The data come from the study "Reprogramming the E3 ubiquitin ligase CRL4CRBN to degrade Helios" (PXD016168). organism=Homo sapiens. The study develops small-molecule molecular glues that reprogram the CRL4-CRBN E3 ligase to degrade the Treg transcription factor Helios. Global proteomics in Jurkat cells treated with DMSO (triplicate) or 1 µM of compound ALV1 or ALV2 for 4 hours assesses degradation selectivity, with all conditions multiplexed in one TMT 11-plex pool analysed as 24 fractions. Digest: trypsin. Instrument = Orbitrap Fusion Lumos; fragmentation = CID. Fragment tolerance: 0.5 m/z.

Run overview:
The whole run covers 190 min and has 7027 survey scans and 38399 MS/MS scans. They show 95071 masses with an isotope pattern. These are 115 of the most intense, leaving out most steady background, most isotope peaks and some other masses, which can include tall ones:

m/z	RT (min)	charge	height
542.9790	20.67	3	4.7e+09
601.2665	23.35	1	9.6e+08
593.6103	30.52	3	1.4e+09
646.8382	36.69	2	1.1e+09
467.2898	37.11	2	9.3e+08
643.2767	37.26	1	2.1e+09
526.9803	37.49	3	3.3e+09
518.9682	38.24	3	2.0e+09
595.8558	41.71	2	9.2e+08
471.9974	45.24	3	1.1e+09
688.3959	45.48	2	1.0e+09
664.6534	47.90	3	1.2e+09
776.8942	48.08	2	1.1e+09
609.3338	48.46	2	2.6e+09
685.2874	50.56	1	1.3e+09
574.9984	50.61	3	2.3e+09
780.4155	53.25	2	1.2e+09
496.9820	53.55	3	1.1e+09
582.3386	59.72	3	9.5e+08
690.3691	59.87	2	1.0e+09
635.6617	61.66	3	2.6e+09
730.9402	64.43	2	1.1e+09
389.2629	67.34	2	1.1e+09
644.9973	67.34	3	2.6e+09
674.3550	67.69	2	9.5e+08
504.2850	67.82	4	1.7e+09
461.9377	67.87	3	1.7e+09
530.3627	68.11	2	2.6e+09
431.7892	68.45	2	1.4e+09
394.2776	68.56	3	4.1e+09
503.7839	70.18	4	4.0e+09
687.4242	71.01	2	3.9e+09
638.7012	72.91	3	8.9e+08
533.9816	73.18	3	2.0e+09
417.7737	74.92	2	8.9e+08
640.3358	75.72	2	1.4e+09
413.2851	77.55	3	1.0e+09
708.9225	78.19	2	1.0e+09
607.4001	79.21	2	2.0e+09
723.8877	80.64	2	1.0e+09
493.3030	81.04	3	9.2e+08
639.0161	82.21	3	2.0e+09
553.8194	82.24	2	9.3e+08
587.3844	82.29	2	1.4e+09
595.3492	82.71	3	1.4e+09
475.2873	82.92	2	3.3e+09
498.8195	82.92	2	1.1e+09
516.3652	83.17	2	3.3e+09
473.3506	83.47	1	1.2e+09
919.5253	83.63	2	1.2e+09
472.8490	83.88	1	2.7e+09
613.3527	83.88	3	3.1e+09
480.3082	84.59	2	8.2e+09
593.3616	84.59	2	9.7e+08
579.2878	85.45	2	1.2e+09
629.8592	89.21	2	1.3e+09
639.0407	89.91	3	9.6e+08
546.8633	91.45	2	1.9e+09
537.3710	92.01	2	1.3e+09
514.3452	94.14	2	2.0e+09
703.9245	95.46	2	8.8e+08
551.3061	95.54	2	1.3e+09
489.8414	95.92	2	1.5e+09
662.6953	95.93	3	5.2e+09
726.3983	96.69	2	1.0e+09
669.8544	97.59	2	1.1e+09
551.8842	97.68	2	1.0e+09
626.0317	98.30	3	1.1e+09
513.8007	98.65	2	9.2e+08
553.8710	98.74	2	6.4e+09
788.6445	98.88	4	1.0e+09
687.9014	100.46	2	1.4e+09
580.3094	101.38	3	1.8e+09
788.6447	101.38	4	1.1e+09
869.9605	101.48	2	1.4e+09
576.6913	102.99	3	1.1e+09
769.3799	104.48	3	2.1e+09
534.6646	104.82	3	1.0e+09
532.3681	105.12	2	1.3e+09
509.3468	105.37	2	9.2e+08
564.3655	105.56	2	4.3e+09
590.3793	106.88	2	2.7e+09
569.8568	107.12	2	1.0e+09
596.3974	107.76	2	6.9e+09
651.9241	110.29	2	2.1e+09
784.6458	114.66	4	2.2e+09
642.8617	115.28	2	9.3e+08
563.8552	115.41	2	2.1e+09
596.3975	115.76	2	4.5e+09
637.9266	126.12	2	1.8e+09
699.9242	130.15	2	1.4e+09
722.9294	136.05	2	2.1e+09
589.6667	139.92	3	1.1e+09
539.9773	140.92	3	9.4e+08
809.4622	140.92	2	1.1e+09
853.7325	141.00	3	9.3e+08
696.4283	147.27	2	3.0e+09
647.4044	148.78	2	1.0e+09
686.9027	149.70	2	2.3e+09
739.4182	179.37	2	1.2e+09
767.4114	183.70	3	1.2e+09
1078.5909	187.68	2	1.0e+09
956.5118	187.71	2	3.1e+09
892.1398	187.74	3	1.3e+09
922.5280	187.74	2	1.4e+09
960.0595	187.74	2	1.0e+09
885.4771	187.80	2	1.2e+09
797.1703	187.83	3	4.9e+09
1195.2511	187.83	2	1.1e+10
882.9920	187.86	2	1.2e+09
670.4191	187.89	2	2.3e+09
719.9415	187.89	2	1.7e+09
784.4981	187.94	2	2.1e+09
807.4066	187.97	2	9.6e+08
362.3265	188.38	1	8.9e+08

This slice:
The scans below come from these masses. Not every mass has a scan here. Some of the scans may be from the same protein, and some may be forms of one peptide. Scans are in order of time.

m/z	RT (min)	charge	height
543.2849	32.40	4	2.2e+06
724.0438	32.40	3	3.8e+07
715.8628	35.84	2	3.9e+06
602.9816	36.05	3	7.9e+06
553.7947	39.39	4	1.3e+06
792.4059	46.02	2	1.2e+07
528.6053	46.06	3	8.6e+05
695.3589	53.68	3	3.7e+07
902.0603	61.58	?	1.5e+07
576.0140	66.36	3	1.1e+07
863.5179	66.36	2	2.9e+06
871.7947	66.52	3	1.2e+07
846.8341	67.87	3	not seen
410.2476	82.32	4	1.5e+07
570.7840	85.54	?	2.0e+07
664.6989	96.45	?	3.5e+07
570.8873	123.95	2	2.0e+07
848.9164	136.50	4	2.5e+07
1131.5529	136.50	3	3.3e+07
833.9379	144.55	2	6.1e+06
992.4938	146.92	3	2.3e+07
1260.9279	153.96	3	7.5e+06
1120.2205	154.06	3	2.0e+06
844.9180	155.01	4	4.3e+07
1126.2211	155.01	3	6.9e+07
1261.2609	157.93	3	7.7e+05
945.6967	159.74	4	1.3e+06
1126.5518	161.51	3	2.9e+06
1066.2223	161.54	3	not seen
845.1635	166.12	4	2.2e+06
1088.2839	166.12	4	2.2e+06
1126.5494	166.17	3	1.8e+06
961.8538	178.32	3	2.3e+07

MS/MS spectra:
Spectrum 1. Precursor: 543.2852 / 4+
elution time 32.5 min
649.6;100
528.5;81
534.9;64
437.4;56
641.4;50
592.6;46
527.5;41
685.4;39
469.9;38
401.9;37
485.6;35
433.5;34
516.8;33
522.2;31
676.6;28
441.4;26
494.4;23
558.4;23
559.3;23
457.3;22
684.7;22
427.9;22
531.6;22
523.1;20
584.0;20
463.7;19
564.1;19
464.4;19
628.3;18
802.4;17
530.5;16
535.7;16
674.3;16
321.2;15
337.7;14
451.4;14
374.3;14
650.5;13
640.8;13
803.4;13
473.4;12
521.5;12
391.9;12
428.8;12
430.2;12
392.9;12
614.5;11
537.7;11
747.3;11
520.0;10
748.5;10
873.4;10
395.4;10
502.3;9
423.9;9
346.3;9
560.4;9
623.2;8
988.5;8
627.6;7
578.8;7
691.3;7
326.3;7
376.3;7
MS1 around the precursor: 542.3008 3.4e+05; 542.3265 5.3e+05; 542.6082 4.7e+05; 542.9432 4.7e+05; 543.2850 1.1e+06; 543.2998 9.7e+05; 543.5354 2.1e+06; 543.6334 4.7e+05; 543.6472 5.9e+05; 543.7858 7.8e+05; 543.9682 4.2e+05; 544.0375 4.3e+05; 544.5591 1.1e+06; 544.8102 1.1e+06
Proposed peptides:
1. [TMT6plex]-SLDEQANQENDALHK[TMT6plex] (98%)
Peak annotations: y1 at 376.3, y7^2+ at 528.5, y8^2+ at 592.6, y9^2+ at 649.6, y9^3+ at 433.5, b2 at 430.2, b4 at 674.3, b5 at 802.4, b6 at 873.4, b7^2+ at 494.4, b8^2+ at 558.4, b9^2+ at 623.2

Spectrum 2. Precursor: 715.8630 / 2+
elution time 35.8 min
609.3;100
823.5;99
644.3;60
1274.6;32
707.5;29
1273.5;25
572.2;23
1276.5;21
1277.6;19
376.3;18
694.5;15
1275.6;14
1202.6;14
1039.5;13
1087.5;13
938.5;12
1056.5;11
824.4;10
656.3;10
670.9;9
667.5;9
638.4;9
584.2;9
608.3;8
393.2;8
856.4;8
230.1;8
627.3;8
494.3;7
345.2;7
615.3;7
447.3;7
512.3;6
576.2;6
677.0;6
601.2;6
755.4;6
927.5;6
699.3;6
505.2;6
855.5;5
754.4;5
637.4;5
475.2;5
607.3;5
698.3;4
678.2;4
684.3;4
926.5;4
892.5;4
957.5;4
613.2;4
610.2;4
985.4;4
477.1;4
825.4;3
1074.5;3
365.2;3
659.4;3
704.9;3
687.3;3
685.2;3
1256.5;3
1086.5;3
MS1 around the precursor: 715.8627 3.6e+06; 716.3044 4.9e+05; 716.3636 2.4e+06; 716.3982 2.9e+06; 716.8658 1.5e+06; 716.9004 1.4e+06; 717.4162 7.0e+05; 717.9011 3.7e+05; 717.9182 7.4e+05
Proposed peptides:
1. [TMT6plex]-DC[Carbamidomethyl]ATFC[Carbamidomethyl]AK[TMT6plex] (90%)
Peak annotations: y1 at 376.3, y2 at 447.3, y3 at 607.3, y4 at 754.4, y5 at 855.5, y6 at 926.5, y7 at 1086.5, b1 at 345.2, b2 at 505.2, b3 at 576.2, b4-H2O at 659.4

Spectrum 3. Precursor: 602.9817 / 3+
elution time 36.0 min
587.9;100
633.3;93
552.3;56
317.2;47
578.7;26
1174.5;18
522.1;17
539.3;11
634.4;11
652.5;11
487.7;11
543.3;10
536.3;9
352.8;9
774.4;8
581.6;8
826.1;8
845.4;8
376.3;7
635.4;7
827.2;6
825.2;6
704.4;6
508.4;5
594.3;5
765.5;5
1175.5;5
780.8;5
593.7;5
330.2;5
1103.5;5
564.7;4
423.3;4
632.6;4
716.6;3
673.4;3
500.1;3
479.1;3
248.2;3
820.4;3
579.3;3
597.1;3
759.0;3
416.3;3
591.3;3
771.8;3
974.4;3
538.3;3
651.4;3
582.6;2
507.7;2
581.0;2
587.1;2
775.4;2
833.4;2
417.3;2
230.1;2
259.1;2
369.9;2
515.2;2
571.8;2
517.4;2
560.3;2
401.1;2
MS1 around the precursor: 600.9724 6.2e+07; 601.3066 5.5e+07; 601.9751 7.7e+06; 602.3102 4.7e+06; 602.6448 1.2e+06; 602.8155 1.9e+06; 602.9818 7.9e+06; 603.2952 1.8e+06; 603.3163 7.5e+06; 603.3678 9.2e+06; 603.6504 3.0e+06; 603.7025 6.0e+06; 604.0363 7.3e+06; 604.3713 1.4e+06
Proposed peptides:
1. [TMT6plex]-SVN[Deamidated]GSVAEEAPC[Carbamidomethyl]K[TMT6plex] (30%)
Peak annotations: y1 at 376.3, y2 at 536.3, y3 at 633.3, y4 at 704.4, y4^2+ at 352.8, y5 at 833.4, b1 at 317.2, b2 at 416.3, b6 at 774.4, b7 at 845.4, b7^2+ at 423.3, b8 at 974.4, b8^2+ at 487.7, b9 at 1103.5, b9^2+ at 552.3, b10 at 1174.5, b10^2+ at 587.9, b12^2+ at 716.6, b9-H2O^2+ at 543.3, b10-H2O^2+ at 578.7, y3 isotope at 634.4, b6 isotope at 775.4, b10 isotope at 1175.5

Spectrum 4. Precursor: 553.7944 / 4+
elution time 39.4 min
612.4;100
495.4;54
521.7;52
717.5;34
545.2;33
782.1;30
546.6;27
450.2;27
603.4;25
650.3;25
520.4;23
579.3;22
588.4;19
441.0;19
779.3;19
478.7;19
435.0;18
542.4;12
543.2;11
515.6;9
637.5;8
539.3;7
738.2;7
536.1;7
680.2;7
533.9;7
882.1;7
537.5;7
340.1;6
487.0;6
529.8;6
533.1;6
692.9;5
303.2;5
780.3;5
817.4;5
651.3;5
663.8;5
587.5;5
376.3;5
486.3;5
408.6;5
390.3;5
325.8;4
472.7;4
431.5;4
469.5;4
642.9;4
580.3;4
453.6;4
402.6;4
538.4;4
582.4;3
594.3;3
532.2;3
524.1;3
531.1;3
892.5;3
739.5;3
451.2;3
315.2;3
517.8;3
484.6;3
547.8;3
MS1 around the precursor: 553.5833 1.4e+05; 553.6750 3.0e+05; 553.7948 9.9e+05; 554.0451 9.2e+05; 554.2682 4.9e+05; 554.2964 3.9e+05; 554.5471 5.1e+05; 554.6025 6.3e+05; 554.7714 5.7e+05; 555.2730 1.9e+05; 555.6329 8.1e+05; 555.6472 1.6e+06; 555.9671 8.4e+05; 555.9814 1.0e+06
Proposed peptides:
1. K[TMT6plex]RDPPSEPSPLEAEFQR (95%)
Peak annotations: y2 at 303.2, y3 at 450.2, y4 at 579.3, y5 at 650.3, y6 at 779.3, y8^2+ at 495.4, b7^2+ at 520.4, b9^2+ at 612.4, b10^3+ at 441.0, b11^2+ at 717.5, b11^3+ at 478.7, b12^2+ at 782.1, b12^3+ at 521.7, b14^3+ at 588.4, b9-H2O^2+ at 603.4, y3 isotope at 451.2, y4 isotope at 580.3, y5 isotope at 651.3, y6 isotope at 780.3

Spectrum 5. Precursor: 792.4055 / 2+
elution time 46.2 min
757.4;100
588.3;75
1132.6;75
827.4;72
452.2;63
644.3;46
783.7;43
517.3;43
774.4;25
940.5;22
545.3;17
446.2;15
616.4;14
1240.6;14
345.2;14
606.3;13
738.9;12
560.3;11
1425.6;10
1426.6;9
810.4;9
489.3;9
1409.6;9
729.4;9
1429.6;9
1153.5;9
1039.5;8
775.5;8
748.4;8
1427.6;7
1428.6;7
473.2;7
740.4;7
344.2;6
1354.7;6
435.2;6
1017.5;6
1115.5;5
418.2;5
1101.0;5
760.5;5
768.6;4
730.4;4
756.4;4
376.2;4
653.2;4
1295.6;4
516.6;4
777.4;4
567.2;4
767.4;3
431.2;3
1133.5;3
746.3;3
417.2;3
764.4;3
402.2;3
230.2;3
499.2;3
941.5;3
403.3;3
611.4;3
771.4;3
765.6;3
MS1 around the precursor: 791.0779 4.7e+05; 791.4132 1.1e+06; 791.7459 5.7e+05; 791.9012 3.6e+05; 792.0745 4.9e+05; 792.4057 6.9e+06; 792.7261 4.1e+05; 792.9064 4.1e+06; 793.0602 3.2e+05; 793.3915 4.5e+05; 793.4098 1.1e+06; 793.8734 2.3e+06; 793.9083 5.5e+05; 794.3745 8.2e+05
Proposed peptides:
1. [TMT6plex]-NSNVIPYDYNR (99%)
Peak annotations: y3 at 452.2, y4 at 567.2, y6 at 827.4, y7 at 940.5, y8 at 1039.5, y9 at 1153.5, y10 at 1240.6, b1 at 344.2, b2 at 431.2, b3 at 545.3, b4 at 644.3, b5 at 757.4, b7 at 1017.5, b8 at 1132.6, b9 at 1295.6, b10 at 1409.6, y3-NH3 at 435.2, y6-NH3 at 810.4, b5-NH3 at 740.4, b8-NH3 at 1115.5, a3 at 517.3, a4 at 616.4, a5 at 729.4, parent-H2O^2+ at 783.7, y7 isotope at 941.5, b8 isotope at 1133.5

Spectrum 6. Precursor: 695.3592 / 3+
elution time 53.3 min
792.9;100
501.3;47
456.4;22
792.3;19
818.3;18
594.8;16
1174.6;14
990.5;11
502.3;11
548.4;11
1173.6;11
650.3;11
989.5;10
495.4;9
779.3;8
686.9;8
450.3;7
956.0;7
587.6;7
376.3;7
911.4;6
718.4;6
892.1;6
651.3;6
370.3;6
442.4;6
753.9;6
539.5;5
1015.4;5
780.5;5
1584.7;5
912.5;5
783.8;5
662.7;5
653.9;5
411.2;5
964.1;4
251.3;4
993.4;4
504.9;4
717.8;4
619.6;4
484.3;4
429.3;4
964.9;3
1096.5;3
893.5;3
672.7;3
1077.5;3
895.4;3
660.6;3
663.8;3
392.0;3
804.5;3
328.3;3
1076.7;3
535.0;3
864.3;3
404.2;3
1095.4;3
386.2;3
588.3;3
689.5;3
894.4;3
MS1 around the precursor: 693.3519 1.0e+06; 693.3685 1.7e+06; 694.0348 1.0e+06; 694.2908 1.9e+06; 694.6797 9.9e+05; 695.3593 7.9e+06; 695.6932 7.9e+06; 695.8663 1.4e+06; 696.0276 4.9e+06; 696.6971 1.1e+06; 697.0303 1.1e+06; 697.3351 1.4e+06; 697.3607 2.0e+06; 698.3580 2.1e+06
Compared with scan 4, the neutral mass is about 128.09 Da lighter. Shared peaks include that scan's y3, y5, y6 and y8^2+. Shifted by that mass, divided by the ion's charge: scan 4's b7^2+ to 456.4 (b6^2+ here), b9^2+ to 548.4 (b8^2+ here).
Proposed peptides:
1. [TMT6plex]-RDPPSEPSPLEAEFQR (99%)
Peak annotations: y3 at 450.3, y5 at 650.3, y6 at 779.3, y8 at 989.5, y8^2+ at 495.4, y9 at 1076.7, y10 at 1173.6, y14^2+ at 792.3, b1 at 386.2, b2 at 501.3, b2^2+ at 251.3, b6 at 911.4, b6^2+ at 456.4, b7^2+ at 504.9, b8 at 1095.4, b8^2+ at 548.4, b13^2+ at 818.3, b2-NH3 at 484.3, b6-H2O at 893.5, b7-H2O at 990.5, b8-H2O at 1077.5, b9-H2O at 1174.6, b2 isotope at 502.3, y5 isotope at 651.3

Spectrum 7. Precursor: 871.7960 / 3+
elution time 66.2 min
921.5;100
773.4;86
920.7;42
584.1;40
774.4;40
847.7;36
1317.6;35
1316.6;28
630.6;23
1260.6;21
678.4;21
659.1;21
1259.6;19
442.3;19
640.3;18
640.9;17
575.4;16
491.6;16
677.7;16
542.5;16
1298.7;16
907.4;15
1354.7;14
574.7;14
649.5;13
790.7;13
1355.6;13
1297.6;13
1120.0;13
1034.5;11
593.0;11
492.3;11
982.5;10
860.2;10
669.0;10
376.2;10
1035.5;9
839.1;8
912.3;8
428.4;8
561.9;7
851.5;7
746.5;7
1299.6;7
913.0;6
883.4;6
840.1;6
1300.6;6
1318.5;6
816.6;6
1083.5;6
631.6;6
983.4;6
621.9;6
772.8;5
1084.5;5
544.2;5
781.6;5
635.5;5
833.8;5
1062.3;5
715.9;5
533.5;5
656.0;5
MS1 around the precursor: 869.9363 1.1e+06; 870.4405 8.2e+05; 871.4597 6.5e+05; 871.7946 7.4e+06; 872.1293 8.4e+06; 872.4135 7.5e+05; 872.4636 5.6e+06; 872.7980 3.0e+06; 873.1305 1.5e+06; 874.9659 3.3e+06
Proposed peptides:
1. [TMT6plex]-ESVNSHVTTLGPQNFPANDK[TMT6plex] (99%)
Peak annotations: y1 at 376.2, y5 at 773.4, y7 at 1034.5, y9 at 1259.6, y9^2+ at 630.6, y10 at 1316.6, y10^2+ at 659.1, y13^2+ at 816.6, b5 at 746.5, b6 at 883.4, b6^2+ at 442.3, b7 at 982.5, b8 at 1083.5, b8^2+ at 542.5, b9^2+ at 593.0, b10 at 1297.6, b10^2+ at 649.5, b11 at 1354.7, b11^2+ at 677.7, b13^2+ at 790.7, b14^2+ at 847.7, b15^2+ at 920.7, b18^2+ at 1062.3, b19^2+ at 1120.0, y10-H2O at 1298.7, b11-H2O^2+ at 669.0, y5 isotope at 774.4, b7 isotope at 983.4, y7 isotope at 1035.5, b11 isotope at 1355.6

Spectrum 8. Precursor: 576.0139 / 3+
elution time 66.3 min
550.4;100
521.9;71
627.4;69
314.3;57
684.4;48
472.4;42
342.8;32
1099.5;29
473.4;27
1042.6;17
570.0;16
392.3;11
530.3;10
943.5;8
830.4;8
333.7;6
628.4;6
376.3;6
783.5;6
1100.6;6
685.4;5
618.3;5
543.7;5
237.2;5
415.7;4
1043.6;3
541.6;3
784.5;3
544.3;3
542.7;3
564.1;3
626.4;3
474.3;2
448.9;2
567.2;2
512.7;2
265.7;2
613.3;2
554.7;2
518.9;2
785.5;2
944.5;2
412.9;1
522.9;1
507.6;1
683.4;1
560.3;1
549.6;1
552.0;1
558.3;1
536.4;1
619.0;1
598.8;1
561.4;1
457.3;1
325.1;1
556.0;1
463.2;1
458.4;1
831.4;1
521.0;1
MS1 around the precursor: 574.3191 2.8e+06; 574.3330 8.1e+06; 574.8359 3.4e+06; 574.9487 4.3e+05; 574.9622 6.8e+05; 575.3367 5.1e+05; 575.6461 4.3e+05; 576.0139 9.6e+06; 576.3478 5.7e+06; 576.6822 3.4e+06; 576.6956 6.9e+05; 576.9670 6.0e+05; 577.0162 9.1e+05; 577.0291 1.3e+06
Proposed peptides:
1. [TMT6plex]-NISSAQIVGPGPK[TMT6plex] (99%)
Peak annotations: y1 at 376.3, y2^2+ at 237.2, y3 at 530.3, y4 at 627.4, y4^2+ at 314.3, y5 at 684.4, y5^2+ at 342.8, y6 at 783.5, y6^2+ at 392.3, y7^2+ at 448.9, b3 at 544.3, b6 at 830.4, b6^2+ at 415.7, b7 at 943.5, b7^2+ at 472.4, b8 at 1042.6, b8^2+ at 521.9, b9 at 1099.5, b9^2+ at 550.4, y11-H2O^2+ at 626.4, b11-H2O^2+ at 618.3, parent-H2O^3+ at 570.0, y4 isotope at 628.4, y6 isotope at 784.5, b6 isotope at 831.4, b7 isotope at 944.5, b8 isotope at 1043.6, b9 isotope at 1100.6

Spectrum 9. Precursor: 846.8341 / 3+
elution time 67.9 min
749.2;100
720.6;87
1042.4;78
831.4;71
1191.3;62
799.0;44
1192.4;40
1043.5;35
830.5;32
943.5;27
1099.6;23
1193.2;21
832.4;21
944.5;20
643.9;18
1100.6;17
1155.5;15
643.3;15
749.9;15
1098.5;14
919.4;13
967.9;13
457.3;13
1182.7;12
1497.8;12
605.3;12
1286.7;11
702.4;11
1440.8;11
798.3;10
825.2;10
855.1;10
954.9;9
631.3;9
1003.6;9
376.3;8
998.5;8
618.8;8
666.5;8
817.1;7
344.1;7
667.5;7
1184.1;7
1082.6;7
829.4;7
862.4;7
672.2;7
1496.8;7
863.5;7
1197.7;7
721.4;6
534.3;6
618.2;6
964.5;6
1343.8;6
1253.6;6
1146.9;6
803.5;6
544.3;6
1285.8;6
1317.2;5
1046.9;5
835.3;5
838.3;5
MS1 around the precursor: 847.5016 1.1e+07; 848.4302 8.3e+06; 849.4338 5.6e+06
Against scan 8, this peptide measures about 812.46 Da heavier. Shared peaks include scan 8's b3, b6, b7, b8, b9 and y1. Moved by the same mass, divided by the ion's charge: that scan's y2^2+ to 643.9 (y8^2+ here), y4^2+ to 720.6 (y10^2+ here), y5 to 1496.8 (y11 here), y5^2+ to 749.2 (y11^2+ here), y6^2+ to 798.3 (y12^2+ here).
Proposed peptides:
1. [TMT6plex]-NISSAQIVGPGPK[TMT6plex]PEASAK[TMT6plex] (99%)
Peak annotations: y1 at 376.3, y3 at 534.3, y4 at 605.3, y6 at 831.4, y8 at 1285.8, y8^2+ at 643.9, y9^2+ at 672.2, y10^2+ at 720.6, y11 at 1496.8, y11^2+ at 749.2, y12^2+ at 798.3, y13^2+ at 855.1, y14^2+ at 919.4, y15^2+ at 954.9, y16^2+ at 998.5, y18^2+ at 1098.5, b1 at 344.1, b2 at 457.3, b3 at 544.3, b4 at 631.3, b5 at 702.4, b6 at 830.5, b7 at 943.5, b8 at 1042.4, b9 at 1099.6, b11 at 1253.6, b15^2+ at 967.9, b11-H2O^2+ at 618.2, y6 isotope at 832.4, b7 isotope at 944.5, b8 isotope at 1043.5, b9 isotope at 1100.6

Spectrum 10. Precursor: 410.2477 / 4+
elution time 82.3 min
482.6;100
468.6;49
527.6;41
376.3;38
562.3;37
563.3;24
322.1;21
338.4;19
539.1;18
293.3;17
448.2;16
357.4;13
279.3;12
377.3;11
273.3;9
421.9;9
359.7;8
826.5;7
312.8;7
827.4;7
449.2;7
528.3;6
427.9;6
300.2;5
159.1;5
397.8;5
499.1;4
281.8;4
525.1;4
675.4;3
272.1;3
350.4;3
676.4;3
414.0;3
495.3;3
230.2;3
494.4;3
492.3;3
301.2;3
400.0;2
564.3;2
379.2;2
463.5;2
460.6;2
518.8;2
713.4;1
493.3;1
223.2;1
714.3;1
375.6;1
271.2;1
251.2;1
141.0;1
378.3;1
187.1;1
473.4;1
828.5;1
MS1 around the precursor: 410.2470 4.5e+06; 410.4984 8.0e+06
Proposed peptides:
1. [TMT6plex]-AFHGALHLWK[TMT6plex] (99%)
Peak annotations: y1 at 376.3, y2 at 562.3, y2^2+ at 281.8, y3 at 675.4, y3^2+ at 338.4, y6^2+ at 499.1, y7^2+ at 527.6, b2 at 448.2, b3^2+ at 293.3, b5 at 713.4, b5^2+ at 357.4, b6 at 826.5, b6^2+ at 414.0, b7^2+ at 482.6, b8^2+ at 539.1, b9^3+ at 421.9, a1 at 273.3, b7^3+ or b4^2+ at 322.1, immonium W at 159.1, y1 isotope at 377.3

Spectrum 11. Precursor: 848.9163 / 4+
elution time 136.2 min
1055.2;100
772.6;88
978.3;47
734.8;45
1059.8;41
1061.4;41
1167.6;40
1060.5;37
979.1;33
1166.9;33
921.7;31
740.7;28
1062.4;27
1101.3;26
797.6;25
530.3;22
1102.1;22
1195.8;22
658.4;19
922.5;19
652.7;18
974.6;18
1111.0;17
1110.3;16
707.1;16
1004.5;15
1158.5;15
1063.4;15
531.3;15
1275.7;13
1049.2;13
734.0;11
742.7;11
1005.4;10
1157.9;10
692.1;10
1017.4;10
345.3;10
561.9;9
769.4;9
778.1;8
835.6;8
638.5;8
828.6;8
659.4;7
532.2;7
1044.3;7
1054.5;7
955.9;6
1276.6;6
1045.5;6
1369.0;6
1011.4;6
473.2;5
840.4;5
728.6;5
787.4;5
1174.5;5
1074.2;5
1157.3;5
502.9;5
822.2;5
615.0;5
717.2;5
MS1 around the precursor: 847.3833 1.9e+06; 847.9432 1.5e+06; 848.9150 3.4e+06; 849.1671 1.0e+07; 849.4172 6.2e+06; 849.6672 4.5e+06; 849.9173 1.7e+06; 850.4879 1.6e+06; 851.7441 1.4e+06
Proposed peptides:
1. [TMT6plex]-VASGNDHLVM[Oxidation]LTADGDLYTLGC[Carbamidomethyl]GEQGQLGR (99%)
Peak annotations: y3 at 345.3, y4 at 473.2, y5 at 530.3, y7 at 787.4, y9 at 1004.5, y9^2+ at 502.9, y10 at 1061.4, y11 at 1174.5, y12 at 1275.7, y12^2+ at 638.5, y18^2+ at 955.9, b9^2+ at 561.9, b11^2+ at 692.1, b12^2+ at 742.7, b13^2+ at 778.1, b14^2+ at 835.6, b16^2+ at 921.7, b17^2+ at 978.3, b18^2+ at 1059.8, b19^2+ at 1110.3, b20^2+ at 1166.9, y7-H2O at 769.4, y10-NH3 at 1044.3, b19-H2O^2+ at 1101.3, y6 or b5 at 658.4, y9 isotope at 1005.4, y10-NH3 isotope at 1045.5, y10 isotope at 1062.4, y12 isotope at 1276.6

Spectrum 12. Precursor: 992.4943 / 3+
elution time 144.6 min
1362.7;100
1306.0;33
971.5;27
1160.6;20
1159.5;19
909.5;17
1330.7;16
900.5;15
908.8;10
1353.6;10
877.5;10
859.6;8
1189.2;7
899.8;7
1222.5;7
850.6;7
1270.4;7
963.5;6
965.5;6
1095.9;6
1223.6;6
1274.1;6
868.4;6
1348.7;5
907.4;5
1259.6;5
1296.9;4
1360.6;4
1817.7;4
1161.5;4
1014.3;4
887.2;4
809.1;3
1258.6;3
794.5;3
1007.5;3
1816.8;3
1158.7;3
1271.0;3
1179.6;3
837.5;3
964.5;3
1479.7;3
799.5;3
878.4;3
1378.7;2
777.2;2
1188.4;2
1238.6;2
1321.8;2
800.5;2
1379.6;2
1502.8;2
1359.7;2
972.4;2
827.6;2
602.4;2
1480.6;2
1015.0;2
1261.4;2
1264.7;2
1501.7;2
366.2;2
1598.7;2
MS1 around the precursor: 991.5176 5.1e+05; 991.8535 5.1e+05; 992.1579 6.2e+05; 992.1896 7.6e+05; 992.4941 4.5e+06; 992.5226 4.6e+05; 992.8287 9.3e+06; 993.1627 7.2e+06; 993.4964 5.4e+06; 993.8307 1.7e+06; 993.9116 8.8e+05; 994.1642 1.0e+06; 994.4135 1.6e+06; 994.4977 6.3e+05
Proposed peptides: no reliable match

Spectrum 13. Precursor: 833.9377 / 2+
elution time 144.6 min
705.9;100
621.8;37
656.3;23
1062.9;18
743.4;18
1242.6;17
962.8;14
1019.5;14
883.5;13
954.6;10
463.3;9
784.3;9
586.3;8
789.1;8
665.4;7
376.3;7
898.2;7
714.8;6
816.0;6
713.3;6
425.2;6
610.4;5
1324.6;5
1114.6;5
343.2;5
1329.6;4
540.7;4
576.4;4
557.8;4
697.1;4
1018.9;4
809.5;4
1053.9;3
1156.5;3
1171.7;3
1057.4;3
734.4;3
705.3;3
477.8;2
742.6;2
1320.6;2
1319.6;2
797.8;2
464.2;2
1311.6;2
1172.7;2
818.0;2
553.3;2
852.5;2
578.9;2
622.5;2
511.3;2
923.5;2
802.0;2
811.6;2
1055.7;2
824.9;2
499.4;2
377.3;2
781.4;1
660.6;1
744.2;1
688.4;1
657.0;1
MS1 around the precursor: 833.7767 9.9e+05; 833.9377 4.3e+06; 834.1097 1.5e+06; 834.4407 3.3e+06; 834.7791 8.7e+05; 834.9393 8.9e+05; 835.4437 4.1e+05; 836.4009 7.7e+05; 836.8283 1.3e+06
Proposed peptides:
1. [TMT6plex]-LPAVSSVAC[Carbamidomethyl]GASVGY (99%)
Peak annotations: y4 at 425.2, y6 at 553.3, y7 at 713.3, y8 at 784.3, y11 at 1057.4, y12 at 1156.5, y14 at 1324.6, b1 at 343.2, b3 at 511.3, b4 at 610.4, b7 at 883.5, b8 at 954.6, b9 at 1114.6, b10 at 1171.7, b11 at 1242.6, b12 at 1329.6, b10 isotope at 1172.7

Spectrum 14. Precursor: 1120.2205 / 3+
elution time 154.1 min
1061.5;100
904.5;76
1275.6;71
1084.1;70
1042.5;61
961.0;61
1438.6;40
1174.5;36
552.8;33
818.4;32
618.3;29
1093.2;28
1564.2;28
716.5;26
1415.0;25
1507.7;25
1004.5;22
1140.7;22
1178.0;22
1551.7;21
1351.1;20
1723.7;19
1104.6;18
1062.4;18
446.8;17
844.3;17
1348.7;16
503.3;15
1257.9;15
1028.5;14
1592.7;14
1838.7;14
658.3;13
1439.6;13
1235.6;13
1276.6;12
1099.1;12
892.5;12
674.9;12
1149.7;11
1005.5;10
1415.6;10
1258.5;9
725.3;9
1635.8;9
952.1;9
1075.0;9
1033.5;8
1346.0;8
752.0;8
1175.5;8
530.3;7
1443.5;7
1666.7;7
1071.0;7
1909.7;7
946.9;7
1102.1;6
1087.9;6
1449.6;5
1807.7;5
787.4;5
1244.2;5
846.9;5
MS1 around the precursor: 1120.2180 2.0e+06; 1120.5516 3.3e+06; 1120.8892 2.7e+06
Against scan 11, the neutral mass is about 34.00 Da lighter. The peaks in common include that scan's y5, y7, y9, y10, y11 and y12. Moved by the same mass, divided by the ion's charge: scan 11's b11^2+ to 674.9, b12^2+ to 725.3, b14^2+ to 818.4, b16^2+ to 904.5, b17^2+ to 961.0.
Proposed peptides:
1. [TMT6plex]-VAS[Dehydrated]GNDHLVMLTADGDLYTLGC[Carbamidomethyl]GEQGQLGR (55%)
2. [TMT6plex]-VASGND[Dehydrated]HLVMLTADGDLYTLGC[Carbamidomethyl]GEQGQLGR (25%)
Peak annotations (first sequence): y5 at 530.3, y6 at 658.3, y7 at 787.4, y8 at 844.3, y9 at 1004.5, y10 at 1061.5, y11 at 1174.5, y12 at 1275.6, y13 at 1438.6, y14 at 1551.7, y15 at 1666.7, y16 at 1723.7, y17 at 1838.7, y18 at 1909.7, b7 at 892.5, b7^2+ at 446.8, b8^2+ at 503.3, b9 at 1104.6, b9^2+ at 552.8, b10 at 1235.6, b10^2+ at 618.3, b11 at 1348.7, b11^2+ at 674.9, b12 at 1449.6, b12^2+ at 725.3, b14 at 1635.8, b14^2+ at 818.4, b15^2+ at 846.9, b16 at 1807.7, b16^2+ at 904.5, b17^2+ at 961.0, b18^2+ at 1042.5, b19^2+ at 1093.2, b20^2+ at 1149.7, b22^2+ at 1257.9, b25^2+ at 1415.0, b26^2+ at 1443.5, b27^2+ at 1507.7, b28^2+ at 1564.2, b29^2+ at 1592.7, b17-H2O^2+ at 952.1, b18-H2O^2+ at 1033.5, b19-H2O^2+ at 1084.1, b20-H2O^2+ at 1140.7, b21^2+ or y22^2+ at 1178.0, b24^2+ or y25-H2O^2+ at 1351.1, y11 isotope at 1175.5, y12 isotope at 1276.6, y13 isotope at 1439.6

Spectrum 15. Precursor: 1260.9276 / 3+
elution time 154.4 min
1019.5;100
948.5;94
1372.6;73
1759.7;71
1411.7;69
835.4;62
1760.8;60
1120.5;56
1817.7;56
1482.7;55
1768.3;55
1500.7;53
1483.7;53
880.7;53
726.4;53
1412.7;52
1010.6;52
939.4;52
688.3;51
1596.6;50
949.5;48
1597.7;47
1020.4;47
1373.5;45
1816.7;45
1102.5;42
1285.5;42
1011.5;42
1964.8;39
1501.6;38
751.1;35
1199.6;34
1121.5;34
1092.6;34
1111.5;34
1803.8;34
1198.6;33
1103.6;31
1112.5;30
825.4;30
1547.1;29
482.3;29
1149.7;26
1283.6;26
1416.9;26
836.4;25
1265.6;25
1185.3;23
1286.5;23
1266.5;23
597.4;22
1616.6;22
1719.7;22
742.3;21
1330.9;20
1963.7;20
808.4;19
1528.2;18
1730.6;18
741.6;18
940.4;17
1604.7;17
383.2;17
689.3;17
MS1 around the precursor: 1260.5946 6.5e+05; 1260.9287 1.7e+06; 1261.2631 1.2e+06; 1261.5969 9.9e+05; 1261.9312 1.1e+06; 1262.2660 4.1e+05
Proposed peptides:
1. [TMT6plex]-ITEDFIATYQANYGFSN[Deamidated]DGASSSTANVEDVHAR (55%)
2. [TMT6plex]-ITEDFIATYQAN[Deamidated]YGFSNDGASSSTANVEDVHAR (15%)
3. [TMT6plex]-ITEDFIATYQ[Deamidated]ANYGFSNDGASSSTANVEDVHAR (10%)
4. [TMT6plex]-ITEDFIATYQANYGFSNDGASSSTAN[Deamidated]VEDVHAR (5%)
Peak annotations (first sequence): y3 at 383.2, y4 at 482.3, y5 at 597.4, y6 at 726.4, y7 at 825.4, y8 at 939.4, y9 at 1010.6, y10 at 1111.5, y11 at 1198.6, y12 at 1285.5, y13 at 1372.6, y15 at 1500.7, y15^2+ at 751.1, y16^2+ at 808.4, y17 at 1730.6, y18 at 1817.7, y19 at 1964.8, y22^2+ at 1149.7, y23^2+ at 1185.3, y25^2+ at 1330.9, y27^2+ at 1416.9, y29^2+ at 1547.1, y30^2+ at 1604.7, y32^2+ at 1719.7, b4 at 688.3, b5 at 835.4, b6 at 948.5, b7 at 1019.5, b8 at 1120.5, b9 at 1283.6, b10 at 1411.7, b11 at 1482.7, b12 at 1596.6, b14 at 1816.7, b27^2+ at 1528.2, b31^2+ at 1768.3, b32^2+ at 1803.8, b8-H2O at 1102.5, b9-H2O at 1265.6, b4 isotope at 689.3, b5 isotope at 836.4, y8 isotope at 940.4, b6 isotope at 949.5, b7 isotope at 1020.4, b8-H2O isotope at 1103.6, y10 isotope at 1112.5, b8 isotope at 1121.5, b9-H2O isotope at 1266.5, y12 isotope at 1286.5, y13 isotope at 1373.5, b10 isotope at 1412.7, b11 isotope at 1483.7, y15 isotope at 1501.6, b12 isotope at 1597.7

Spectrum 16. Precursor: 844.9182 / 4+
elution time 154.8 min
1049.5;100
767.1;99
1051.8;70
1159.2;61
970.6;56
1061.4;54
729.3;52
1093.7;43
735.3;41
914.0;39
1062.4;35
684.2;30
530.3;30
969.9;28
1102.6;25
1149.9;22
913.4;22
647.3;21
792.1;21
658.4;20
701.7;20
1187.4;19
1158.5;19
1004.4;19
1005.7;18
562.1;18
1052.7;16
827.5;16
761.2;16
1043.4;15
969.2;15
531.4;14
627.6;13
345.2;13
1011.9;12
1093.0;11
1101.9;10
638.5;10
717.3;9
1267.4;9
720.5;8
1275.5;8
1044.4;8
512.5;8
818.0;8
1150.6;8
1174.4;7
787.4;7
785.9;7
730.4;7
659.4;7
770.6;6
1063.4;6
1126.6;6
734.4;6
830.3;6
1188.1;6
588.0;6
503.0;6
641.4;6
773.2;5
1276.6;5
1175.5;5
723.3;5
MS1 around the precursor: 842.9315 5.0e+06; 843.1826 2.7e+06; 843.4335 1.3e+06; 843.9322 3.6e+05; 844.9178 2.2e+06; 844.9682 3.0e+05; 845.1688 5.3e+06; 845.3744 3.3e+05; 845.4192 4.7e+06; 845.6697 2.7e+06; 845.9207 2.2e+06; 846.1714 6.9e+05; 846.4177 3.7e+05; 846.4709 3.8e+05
Compared with scan 11, the neutral mass is about 15.99 Da lighter. Recurring here: scan 11's y5, y7, y9, y9^2+, y10, y11, y12 and y12^2+. Shifted by that mass, divided by the ion's charge: scan 11's b11^2+ to 684.2, b12^2+ to 734.4, b14^2+ to 827.5, b16^2+ to 913.4, b17^2+ to 969.9.
Proposed peptides:
1. [TMT6plex]-VASGNDHLVMLTADGDLYTLGC[Carbamidomethyl]GEQGQLGR (99%)
Peak annotations: y3 at 345.2, y5 at 530.3, y7 at 787.4, y9 at 1004.4, y9^2+ at 503.0, y10 at 1061.4, y11 at 1174.4, y12 at 1275.5, y12^2+ at 638.5, b9^2+ at 562.1, b10^2+ at 627.6, b11^2+ at 684.2, b12^2+ at 734.4, b14^2+ at 827.5, b16^2+ at 913.4, b17^2+ at 969.9, b18^2+ at 1051.8, b19^2+ at 1101.9, b20^2+ at 1158.5, b21^2+ at 1187.4, b22^2+ at 1267.4, y6 or b5 at 658.4, y5 isotope at 531.4, y10 isotope at 1062.4, y11 isotope at 1175.5, y12 isotope at 1276.6

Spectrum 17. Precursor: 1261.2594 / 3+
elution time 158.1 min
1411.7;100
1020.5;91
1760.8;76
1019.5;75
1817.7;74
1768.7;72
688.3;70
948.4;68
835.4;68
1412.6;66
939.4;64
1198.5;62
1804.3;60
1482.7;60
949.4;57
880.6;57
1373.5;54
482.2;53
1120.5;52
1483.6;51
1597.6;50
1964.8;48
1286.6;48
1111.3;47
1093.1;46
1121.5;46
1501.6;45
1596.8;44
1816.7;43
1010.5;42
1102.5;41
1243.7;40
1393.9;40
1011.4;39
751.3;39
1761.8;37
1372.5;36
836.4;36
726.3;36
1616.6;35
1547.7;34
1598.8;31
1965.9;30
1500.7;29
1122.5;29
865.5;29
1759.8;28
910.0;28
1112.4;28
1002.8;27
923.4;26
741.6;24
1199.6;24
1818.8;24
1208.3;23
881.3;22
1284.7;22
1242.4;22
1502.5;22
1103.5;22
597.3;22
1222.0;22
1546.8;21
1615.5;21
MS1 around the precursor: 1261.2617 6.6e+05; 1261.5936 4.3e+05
Proposed peptides:
1. [TMT6plex]-ITEDFIATYQANYGFSNDGASSSTAN[Deamidated]VEDVHAR via the M+1 peak (30%)
2. [TMT6plex]-ITEDFIATYQANYGFSN[Deamidated]DGASSSTANVEDVHAR via the M+1 peak (30%)
3. [TMT6plex]-ITEDFIATYQANYGFSNDGASSSTANVEDVHAR via the M+2 peak (25%)
Peak annotations (first sequence): y4 at 482.2, y5 at 597.3, y6 at 726.3, y10 at 1112.4, y12 at 1286.6, y13 at 1373.5, y15 at 1501.6, y15^2+ at 751.3, y16 at 1616.6, y17^2+ at 865.5, y18 at 1817.7, y19 at 1964.8, y21^2+ at 1093.1, y29^2+ at 1546.8, b4 at 688.3, b5 at 835.4, b6 at 948.4, b7 at 1019.5, b8 at 1120.5, b10 at 1411.7, b11 at 1482.7, b12 at 1596.8, b13 at 1759.8, b14 at 1816.7, b31^2+ at 1768.7, b32^2+ at 1804.3, y8-NH3 at 923.4, b8-H2O at 1102.5, b5 isotope at 836.4, b8-H2O isotope at 1103.5, b8 isotope at 1121.5, b10 isotope at 1412.6, b11 isotope at 1483.6, y15 isotope at 1502.5, b12 isotope at 1597.6, y18 isotope at 1818.8, y19 isotope at 1965.9

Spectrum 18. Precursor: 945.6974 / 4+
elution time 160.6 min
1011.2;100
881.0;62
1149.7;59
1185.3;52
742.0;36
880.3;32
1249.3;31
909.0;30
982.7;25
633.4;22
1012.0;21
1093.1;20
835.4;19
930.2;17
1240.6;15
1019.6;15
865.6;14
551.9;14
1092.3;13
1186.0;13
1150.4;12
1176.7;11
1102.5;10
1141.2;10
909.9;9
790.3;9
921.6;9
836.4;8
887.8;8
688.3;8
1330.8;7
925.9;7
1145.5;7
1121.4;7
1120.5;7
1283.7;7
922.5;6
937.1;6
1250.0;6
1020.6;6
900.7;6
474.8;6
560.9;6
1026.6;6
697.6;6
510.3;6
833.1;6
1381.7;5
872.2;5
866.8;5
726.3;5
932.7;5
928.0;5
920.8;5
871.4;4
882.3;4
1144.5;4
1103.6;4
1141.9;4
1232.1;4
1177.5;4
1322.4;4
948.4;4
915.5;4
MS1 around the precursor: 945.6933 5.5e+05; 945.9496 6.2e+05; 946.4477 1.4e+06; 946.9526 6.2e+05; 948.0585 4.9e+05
Proposed peptides:
1. [TMT6plex]-ITEDFIATYQANYGFSNDGASSSTANVEDVHAR (90%)
Peak annotations: y6 at 726.3, y17^2+ at 865.6, y18^2+ at 909.0, y20^2+ at 1011.2, y21^2+ at 1092.3, y22^2+ at 1149.7, y23^2+ at 1185.3, y24^2+ at 1249.3, y25^2+ at 1330.8, y25^3+ at 887.8, b4 at 688.3, b5 at 835.4, b6 at 948.4, b7 at 1019.6, b8 at 1120.5, b9 at 1283.7, b11^2+ at 742.0, b8-H2O at 1102.5, b5 isotope at 836.4, b7 isotope at 1020.6, b8-H2O isotope at 1103.6

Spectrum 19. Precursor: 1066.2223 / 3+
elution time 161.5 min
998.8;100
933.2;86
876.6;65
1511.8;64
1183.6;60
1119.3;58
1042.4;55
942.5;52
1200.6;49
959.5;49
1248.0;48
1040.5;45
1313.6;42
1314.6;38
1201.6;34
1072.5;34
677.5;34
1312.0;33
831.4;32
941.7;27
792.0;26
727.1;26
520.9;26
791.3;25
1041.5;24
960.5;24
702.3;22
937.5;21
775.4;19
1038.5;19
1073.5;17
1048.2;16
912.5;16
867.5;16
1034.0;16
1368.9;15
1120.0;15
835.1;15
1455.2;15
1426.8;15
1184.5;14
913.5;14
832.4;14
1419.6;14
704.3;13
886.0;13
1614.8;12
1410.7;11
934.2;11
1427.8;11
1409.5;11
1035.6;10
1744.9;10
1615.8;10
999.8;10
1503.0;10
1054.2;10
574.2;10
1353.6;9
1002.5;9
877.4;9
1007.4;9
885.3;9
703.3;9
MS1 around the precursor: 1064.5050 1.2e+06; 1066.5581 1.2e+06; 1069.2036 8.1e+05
Proposed peptides:
1. [TMT6plex]-ETIMAHQPTDVESTLLQLQ[Deamidated]EQNTAIR (35%)
2. [TMT6plex]-ETIMAHQPTDVESTLLQ[Deamidated]LQEQNTAIR (30%)
3. [TMT6plex]-ETIMAHQ[Deamidated]PTDVESTLLQLQEQNTAIR (10%)
4. [TMT6plex]-ETIMAHQPTDVESTLLQLQEQNTAIR via the M+1 peak (5%)
Peak annotations (first sequence): y5 at 574.2, y6 at 702.3, y7 at 831.4, y15 at 1744.9, b4 at 704.3, b5 at 775.4, b6 at 912.5, b7 at 1040.5, b7^2+ at 520.9, b10 at 1353.6, b10^2+ at 677.5, b11^2+ at 727.1, b12^2+ at 791.3, b13^2+ at 835.1, b14^2+ at 885.3, b16^2+ at 998.8, b18^2+ at 1119.3, b19^2+ at 1183.6, b20^2+ at 1248.0, b21^2+ at 1312.0, b24^2+ at 1455.2, b25^2+ at 1511.8, b14-H2O^2+ at 876.6, b15-H2O^2+ at 933.2, b15^2+ or y8-H2O at 942.5, y25^2+ or b23^2+ at 1419.6, y6 isotope at 703.3, y7 isotope at 832.4, b7 isotope at 1041.5

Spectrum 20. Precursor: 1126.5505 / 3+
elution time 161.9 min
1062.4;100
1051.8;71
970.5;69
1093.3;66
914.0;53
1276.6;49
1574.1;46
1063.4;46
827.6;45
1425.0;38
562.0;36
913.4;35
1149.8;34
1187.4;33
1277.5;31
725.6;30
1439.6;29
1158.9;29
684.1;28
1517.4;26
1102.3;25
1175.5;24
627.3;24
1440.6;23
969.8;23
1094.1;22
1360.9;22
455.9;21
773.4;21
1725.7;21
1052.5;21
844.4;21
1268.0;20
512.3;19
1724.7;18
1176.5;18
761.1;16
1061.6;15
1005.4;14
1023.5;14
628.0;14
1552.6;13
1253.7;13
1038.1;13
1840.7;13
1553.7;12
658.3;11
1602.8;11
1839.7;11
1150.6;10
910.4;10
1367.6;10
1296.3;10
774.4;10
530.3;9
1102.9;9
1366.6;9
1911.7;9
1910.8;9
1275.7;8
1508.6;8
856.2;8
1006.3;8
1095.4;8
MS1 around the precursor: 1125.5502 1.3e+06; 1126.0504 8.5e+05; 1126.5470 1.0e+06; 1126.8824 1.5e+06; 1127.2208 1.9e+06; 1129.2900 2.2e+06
Relative to scan 16, this peptide measures about 0.99 Da heavier. Recurring here: scan 16's b11^2+, b14^2+, b16^2+, b18^2+, b19^2+, b20^2+, b21^2+ and y5.
Proposed peptides:
1. [TMT6plex]-VASGNDHLVMLTADGDLYTLGC[Carbamidomethyl]GEQ[Deamidated]GQLGR (75%)
Peak annotations: y5 at 530.3, y9 at 1005.4, y10 at 1062.4, y11 at 1175.5, y12 at 1276.6, y13 at 1439.6, y14 at 1552.6, y16 at 1724.7, y17 at 1839.7, y18 at 1910.8, y25^2+ at 1360.9, b5 at 658.3, b6 at 773.4, b7 at 910.4, b7^2+ at 455.9, b8 at 1023.5, b9^2+ at 562.0, b10 at 1253.7, b10^2+ at 627.3, b11 at 1366.6, b11^2+ at 684.1, b14^2+ at 827.6, b15^2+ at 856.2, b16^2+ at 913.4, b17^2+ at 970.5, b18^2+ at 1051.8, b19^2+ at 1102.3, b20^2+ at 1158.9, b21^2+ at 1187.4, b25^2+ at 1425.0, b27^2+ at 1517.4, b28^2+ at 1574.1, b19-H2O^2+ at 1093.3, b20-H2O^2+ at 1149.8, b8^2+ or y5-H2O at 512.3, b27-NH3^2+ or b27-H2O^2+ at 1508.6, b6 isotope at 774.4, y10 isotope at 1063.4, y11 isotope at 1176.5, y12 isotope at 1277.5, y13 isotope at 1440.6, y14 isotope at 1553.7, y16 isotope at 1725.7, y17 isotope at 1840.7, y18 isotope at 1911.7

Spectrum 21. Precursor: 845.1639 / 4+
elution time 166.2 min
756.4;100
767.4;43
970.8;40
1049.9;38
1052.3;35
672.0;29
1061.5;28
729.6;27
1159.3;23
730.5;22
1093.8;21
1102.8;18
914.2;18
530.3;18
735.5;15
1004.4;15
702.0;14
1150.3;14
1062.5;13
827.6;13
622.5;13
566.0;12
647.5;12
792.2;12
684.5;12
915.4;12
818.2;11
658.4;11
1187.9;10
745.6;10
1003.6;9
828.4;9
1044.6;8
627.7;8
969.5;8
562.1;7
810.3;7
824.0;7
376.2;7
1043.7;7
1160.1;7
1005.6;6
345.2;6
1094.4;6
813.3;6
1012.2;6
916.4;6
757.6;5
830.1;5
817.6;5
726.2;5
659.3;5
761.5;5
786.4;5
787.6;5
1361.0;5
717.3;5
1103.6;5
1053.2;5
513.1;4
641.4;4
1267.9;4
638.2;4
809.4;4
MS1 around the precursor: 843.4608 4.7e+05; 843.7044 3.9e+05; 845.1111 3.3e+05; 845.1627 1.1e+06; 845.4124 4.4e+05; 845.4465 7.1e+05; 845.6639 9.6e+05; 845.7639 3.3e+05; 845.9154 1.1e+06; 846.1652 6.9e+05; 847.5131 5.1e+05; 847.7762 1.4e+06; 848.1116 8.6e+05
Compared with scan 16, this peptide measures about 0.98 Da heavier. The peaks in common include that scan's b11^2+, b21^2+, b22^2+, y3, y5, y7, y9 and y10.
Proposed peptides:
1. [TMT6plex]-VASGN[Deamidated]DHLVMLTADGDLYTLGC[Carbamidomethyl]GEQGQLGR (85%)
Peak annotations: y3 at 345.2, y5 at 530.3, y6 at 658.4, y7 at 787.6, y9 at 1004.4, y10 at 1061.5, b11^2+ at 684.5, b16^2+ at 914.2, b17^2+ at 970.8, b18^2+ at 1052.3, b19^2+ at 1102.8, b20^2+ at 1159.3, b21^2+ at 1187.9, b22^2+ at 1267.9, b6-H2O at 756.4, b19-H2O^2+ at 1093.8, b20-H2O^2+ at 1150.3, b6-H2O isotope at 757.6, y9 isotope at 1005.6

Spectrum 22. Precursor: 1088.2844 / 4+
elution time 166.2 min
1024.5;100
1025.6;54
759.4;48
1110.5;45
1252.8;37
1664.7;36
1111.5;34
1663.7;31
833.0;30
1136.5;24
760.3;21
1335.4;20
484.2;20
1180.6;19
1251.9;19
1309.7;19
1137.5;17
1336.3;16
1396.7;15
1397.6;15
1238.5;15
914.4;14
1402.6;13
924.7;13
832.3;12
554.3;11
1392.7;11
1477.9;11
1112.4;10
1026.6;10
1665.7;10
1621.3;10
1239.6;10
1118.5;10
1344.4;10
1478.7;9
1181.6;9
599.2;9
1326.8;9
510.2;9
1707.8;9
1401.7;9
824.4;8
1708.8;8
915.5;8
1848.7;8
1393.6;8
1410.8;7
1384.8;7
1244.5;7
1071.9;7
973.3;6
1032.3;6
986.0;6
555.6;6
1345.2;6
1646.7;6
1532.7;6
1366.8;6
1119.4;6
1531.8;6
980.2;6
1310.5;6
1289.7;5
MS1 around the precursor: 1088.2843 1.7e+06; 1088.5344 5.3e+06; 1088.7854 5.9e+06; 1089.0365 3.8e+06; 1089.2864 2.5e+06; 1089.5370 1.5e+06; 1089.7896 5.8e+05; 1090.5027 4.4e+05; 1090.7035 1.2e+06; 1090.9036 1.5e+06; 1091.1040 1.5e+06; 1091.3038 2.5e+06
Proposed peptides:
1. [TMT6plex]-SPETDPPAPPALESDNPSQPETSLPGISAQPVSDLDPDPR (90%)
Peak annotations: y4 at 484.2, y5 at 599.2, y8 at 914.4, y10 at 1110.5, y11 at 1238.5, y12 at 1309.7, y13 at 1396.7, y16^2+ at 832.3, y26^2+ at 1366.8, b5 at 759.4, b8 at 1024.5, b11 at 1289.7, b12 at 1402.6, b13 at 1531.8, b16^2+ at 924.7, b22^2+ at 1244.5, b24^2+ at 1344.4, b25^2+ at 1392.7, b27^2+ at 1477.9, y16-NH3 at 1646.7, b12-H2O at 1384.8, b24-H2O^2+ at 1335.4, y27-NH3^2+ or y27-H2O^2+ at 1401.7, y16 or y32^2+ at 1663.7, b5 isotope at 760.3, y8 isotope at 915.5, b8 isotope at 1025.6, y10 isotope at 1111.5, y11 isotope at 1239.6, y12 isotope at 1310.5, y13 isotope at 1397.6, b13 isotope at 1532.7

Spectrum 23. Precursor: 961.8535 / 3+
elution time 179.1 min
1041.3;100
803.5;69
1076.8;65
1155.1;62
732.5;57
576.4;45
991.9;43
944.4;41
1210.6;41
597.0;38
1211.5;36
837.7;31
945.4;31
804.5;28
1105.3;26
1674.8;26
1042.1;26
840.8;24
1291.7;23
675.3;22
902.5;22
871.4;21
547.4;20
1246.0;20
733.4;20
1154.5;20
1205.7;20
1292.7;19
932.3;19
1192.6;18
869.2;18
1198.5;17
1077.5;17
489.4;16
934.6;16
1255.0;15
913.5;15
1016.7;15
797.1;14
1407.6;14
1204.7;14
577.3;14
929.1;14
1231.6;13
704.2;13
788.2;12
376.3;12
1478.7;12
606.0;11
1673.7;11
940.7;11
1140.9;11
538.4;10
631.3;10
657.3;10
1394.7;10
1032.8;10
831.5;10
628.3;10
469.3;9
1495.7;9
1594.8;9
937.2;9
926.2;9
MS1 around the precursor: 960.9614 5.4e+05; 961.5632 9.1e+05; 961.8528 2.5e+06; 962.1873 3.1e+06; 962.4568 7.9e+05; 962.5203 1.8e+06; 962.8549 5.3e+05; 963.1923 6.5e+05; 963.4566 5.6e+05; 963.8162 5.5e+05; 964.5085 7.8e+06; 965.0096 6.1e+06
Proposed peptides:
1. [TMT6plex]-VLGEHGDSSVPVWSGMNVAGVSLK[TMT6plex] (99%)
Peak annotations: y1 at 376.3, y2 at 489.4, y3 at 576.4, y4 at 675.3, y5 at 732.5, y6 at 803.5, y7 at 902.5, y8 at 1016.7, y10 at 1204.7, y11 at 1291.7, y14^2+ at 837.7, b4 at 628.3, b7^2+ at 469.3, b10 at 1210.6, b10^2+ at 606.0, b12^2+ at 704.2, b13^2+ at 797.1, b14^2+ at 840.8, b15^2+ at 869.2, b16^2+ at 934.6, b17^2+ at 991.9, b18^2+ at 1041.3, b19^2+ at 1076.8, b20^2+ at 1105.3, b21^2+ at 1154.5, b22^2+ at 1198.5, b23^2+ at 1255.0, b10-H2O at 1192.6, b14-H2O^2+ at 831.5, y3 isotope at 577.3, y5 isotope at 733.4, y6 isotope at 804.5, b10 isotope at 1211.5, y11 isotope at 1292.7

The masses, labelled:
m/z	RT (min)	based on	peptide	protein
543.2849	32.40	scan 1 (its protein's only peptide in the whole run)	[TMT6plex]-SLDEQANQENDALHK[TMT6plex]	GTPBP10 (rests on one peptide)
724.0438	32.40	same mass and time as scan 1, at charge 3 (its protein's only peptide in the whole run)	[TMT6plex]-SLDEQANQENDALHK[TMT6plex]	GTPBP10 (rests on one peptide)
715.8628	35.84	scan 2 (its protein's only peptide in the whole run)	[TMT6plex]-DC[Carbamidomethyl]ATFC[Carbamidomethyl]AK[TMT6plex]	CUX1 (rests on one peptide)
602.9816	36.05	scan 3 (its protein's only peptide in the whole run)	[TMT6plex]-SVN[Deamidated]GSVAEEAPC[Carbamidomethyl]K[TMT6plex] (only a guess)	AKAP17A, if the peptide is right (rests on one peptide)
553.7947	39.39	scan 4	K[TMT6plex]RDPPSEPSPLEAEFQR	PTPRC
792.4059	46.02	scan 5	[TMT6plex]-NSNVIPYDYNR	PTPRC
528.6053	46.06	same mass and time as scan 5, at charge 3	[TMT6plex]-NSNVIPYDYNR	PTPRC
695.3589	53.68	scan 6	[TMT6plex]-RDPPSEPSPLEAEFQR	PTPRC
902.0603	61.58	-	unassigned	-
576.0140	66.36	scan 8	[TMT6plex]-NISSAQIVGPGPK[TMT6plex]	IST1
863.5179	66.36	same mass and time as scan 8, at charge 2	[TMT6plex]-NISSAQIVGPGPK[TMT6plex]	IST1
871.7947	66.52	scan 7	[TMT6plex]-ESVNSHVTTLGPQNFPANDK[TMT6plex]	DNAJC10
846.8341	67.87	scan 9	[TMT6plex]-NISSAQIVGPGPK[TMT6plex]PEASAK[TMT6plex]	IST1
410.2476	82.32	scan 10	[TMT6plex]-AFHGALHLWK[TMT6plex]	ELP2
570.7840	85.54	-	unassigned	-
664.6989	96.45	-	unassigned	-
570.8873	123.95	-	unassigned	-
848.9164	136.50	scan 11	[TMT6plex]-VASGNDHLVM[Oxidation]LTADGDLYTLGC[Carbamidomethyl]GEQGQLGR	RCC1
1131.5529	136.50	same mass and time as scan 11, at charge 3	[TMT6plex]-VASGNDHLVM[Oxidation]LTADGDLYTLGC[Carbamidomethyl]GEQGQLGR	RCC1
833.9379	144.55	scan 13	[TMT6plex]-LPAVSSVAC[Carbamidomethyl]GASVGY	RCC1
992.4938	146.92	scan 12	unassigned	-
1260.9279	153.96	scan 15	[TMT6plex]-ITEDFIATYQANYGFSN[Deamidated]DGASSSTANVEDVHAR (uncertain)	HTATSF1
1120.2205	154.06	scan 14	[TMT6plex]-VAS[Dehydrated]GNDHLVMLTADGDLYTLGC[Carbamidomethyl]GEQGQLGR (uncertain)	RCC1, if the peptide is right
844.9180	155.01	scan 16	[TMT6plex]-VASGNDHLVMLTADGDLYTLGC[Carbamidomethyl]GEQGQLGR	RCC1
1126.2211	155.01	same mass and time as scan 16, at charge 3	[TMT6plex]-VASGNDHLVMLTADGDLYTLGC[Carbamidomethyl]GEQGQLGR	RCC1
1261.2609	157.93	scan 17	[TMT6plex]-ITEDFIATYQANYGFSNDGASSSTAN[Deamidated]VEDVHAR via the M+1 peak (uncertain)	HTATSF1
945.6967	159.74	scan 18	[TMT6plex]-ITEDFIATYQANYGFSNDGASSSTANVEDVHAR	HTATSF1
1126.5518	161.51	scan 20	[TMT6plex]-VASGNDHLVMLTADGDLYTLGC[Carbamidomethyl]GEQ[Deamidated]GQLGR (uncertain)	RCC1, if the peptide is right
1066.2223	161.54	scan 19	[TMT6plex]-ETIMAHQPTDVESTLLQLQ[Deamidated]EQNTAIR (uncertain)	SPECC1L
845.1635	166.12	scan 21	[TMT6plex]-VASGN[Deamidated]DHLVMLTADGDLYTLGC[Carbamidomethyl]GEQGQLGR	RCC1
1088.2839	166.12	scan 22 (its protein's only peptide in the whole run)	[TMT6plex]-SPETDPPAPPALESDNPSQPETSLPGISAQPVSDLDPDPR	CC2D1B (rests on one peptide)
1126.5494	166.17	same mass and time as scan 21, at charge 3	[TMT6plex]-VASGN[Deamidated]DHLVMLTADGDLYTLGC[Carbamidomethyl]GEQGQLGR	RCC1
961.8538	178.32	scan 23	[TMT6plex]-VLGEHGDSSVPVWSGMNVAGVSLK[TMT6plex]	LDHA

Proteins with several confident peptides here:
- Scans 4, 5 and 6: 3 peptides of Receptor-type tyrosine-protein phosphatase C (PTPRC, P08575). These scans cover residues 934-950 and 974-984 of its 1306 residues.
- Scans 8 and 9: 2 peptides of IST1 homolog (IST1, P53990). These scans cover residues 291-309 of its 364 residues.
- Scans 11, 13, 16 and 21: 2 peptides of Regulator of chromosome condensation (RCC1, P18754). These scans cover residues 177-206 and 344-358 of its 421 residues. Scans 14 and 20 may belong here too.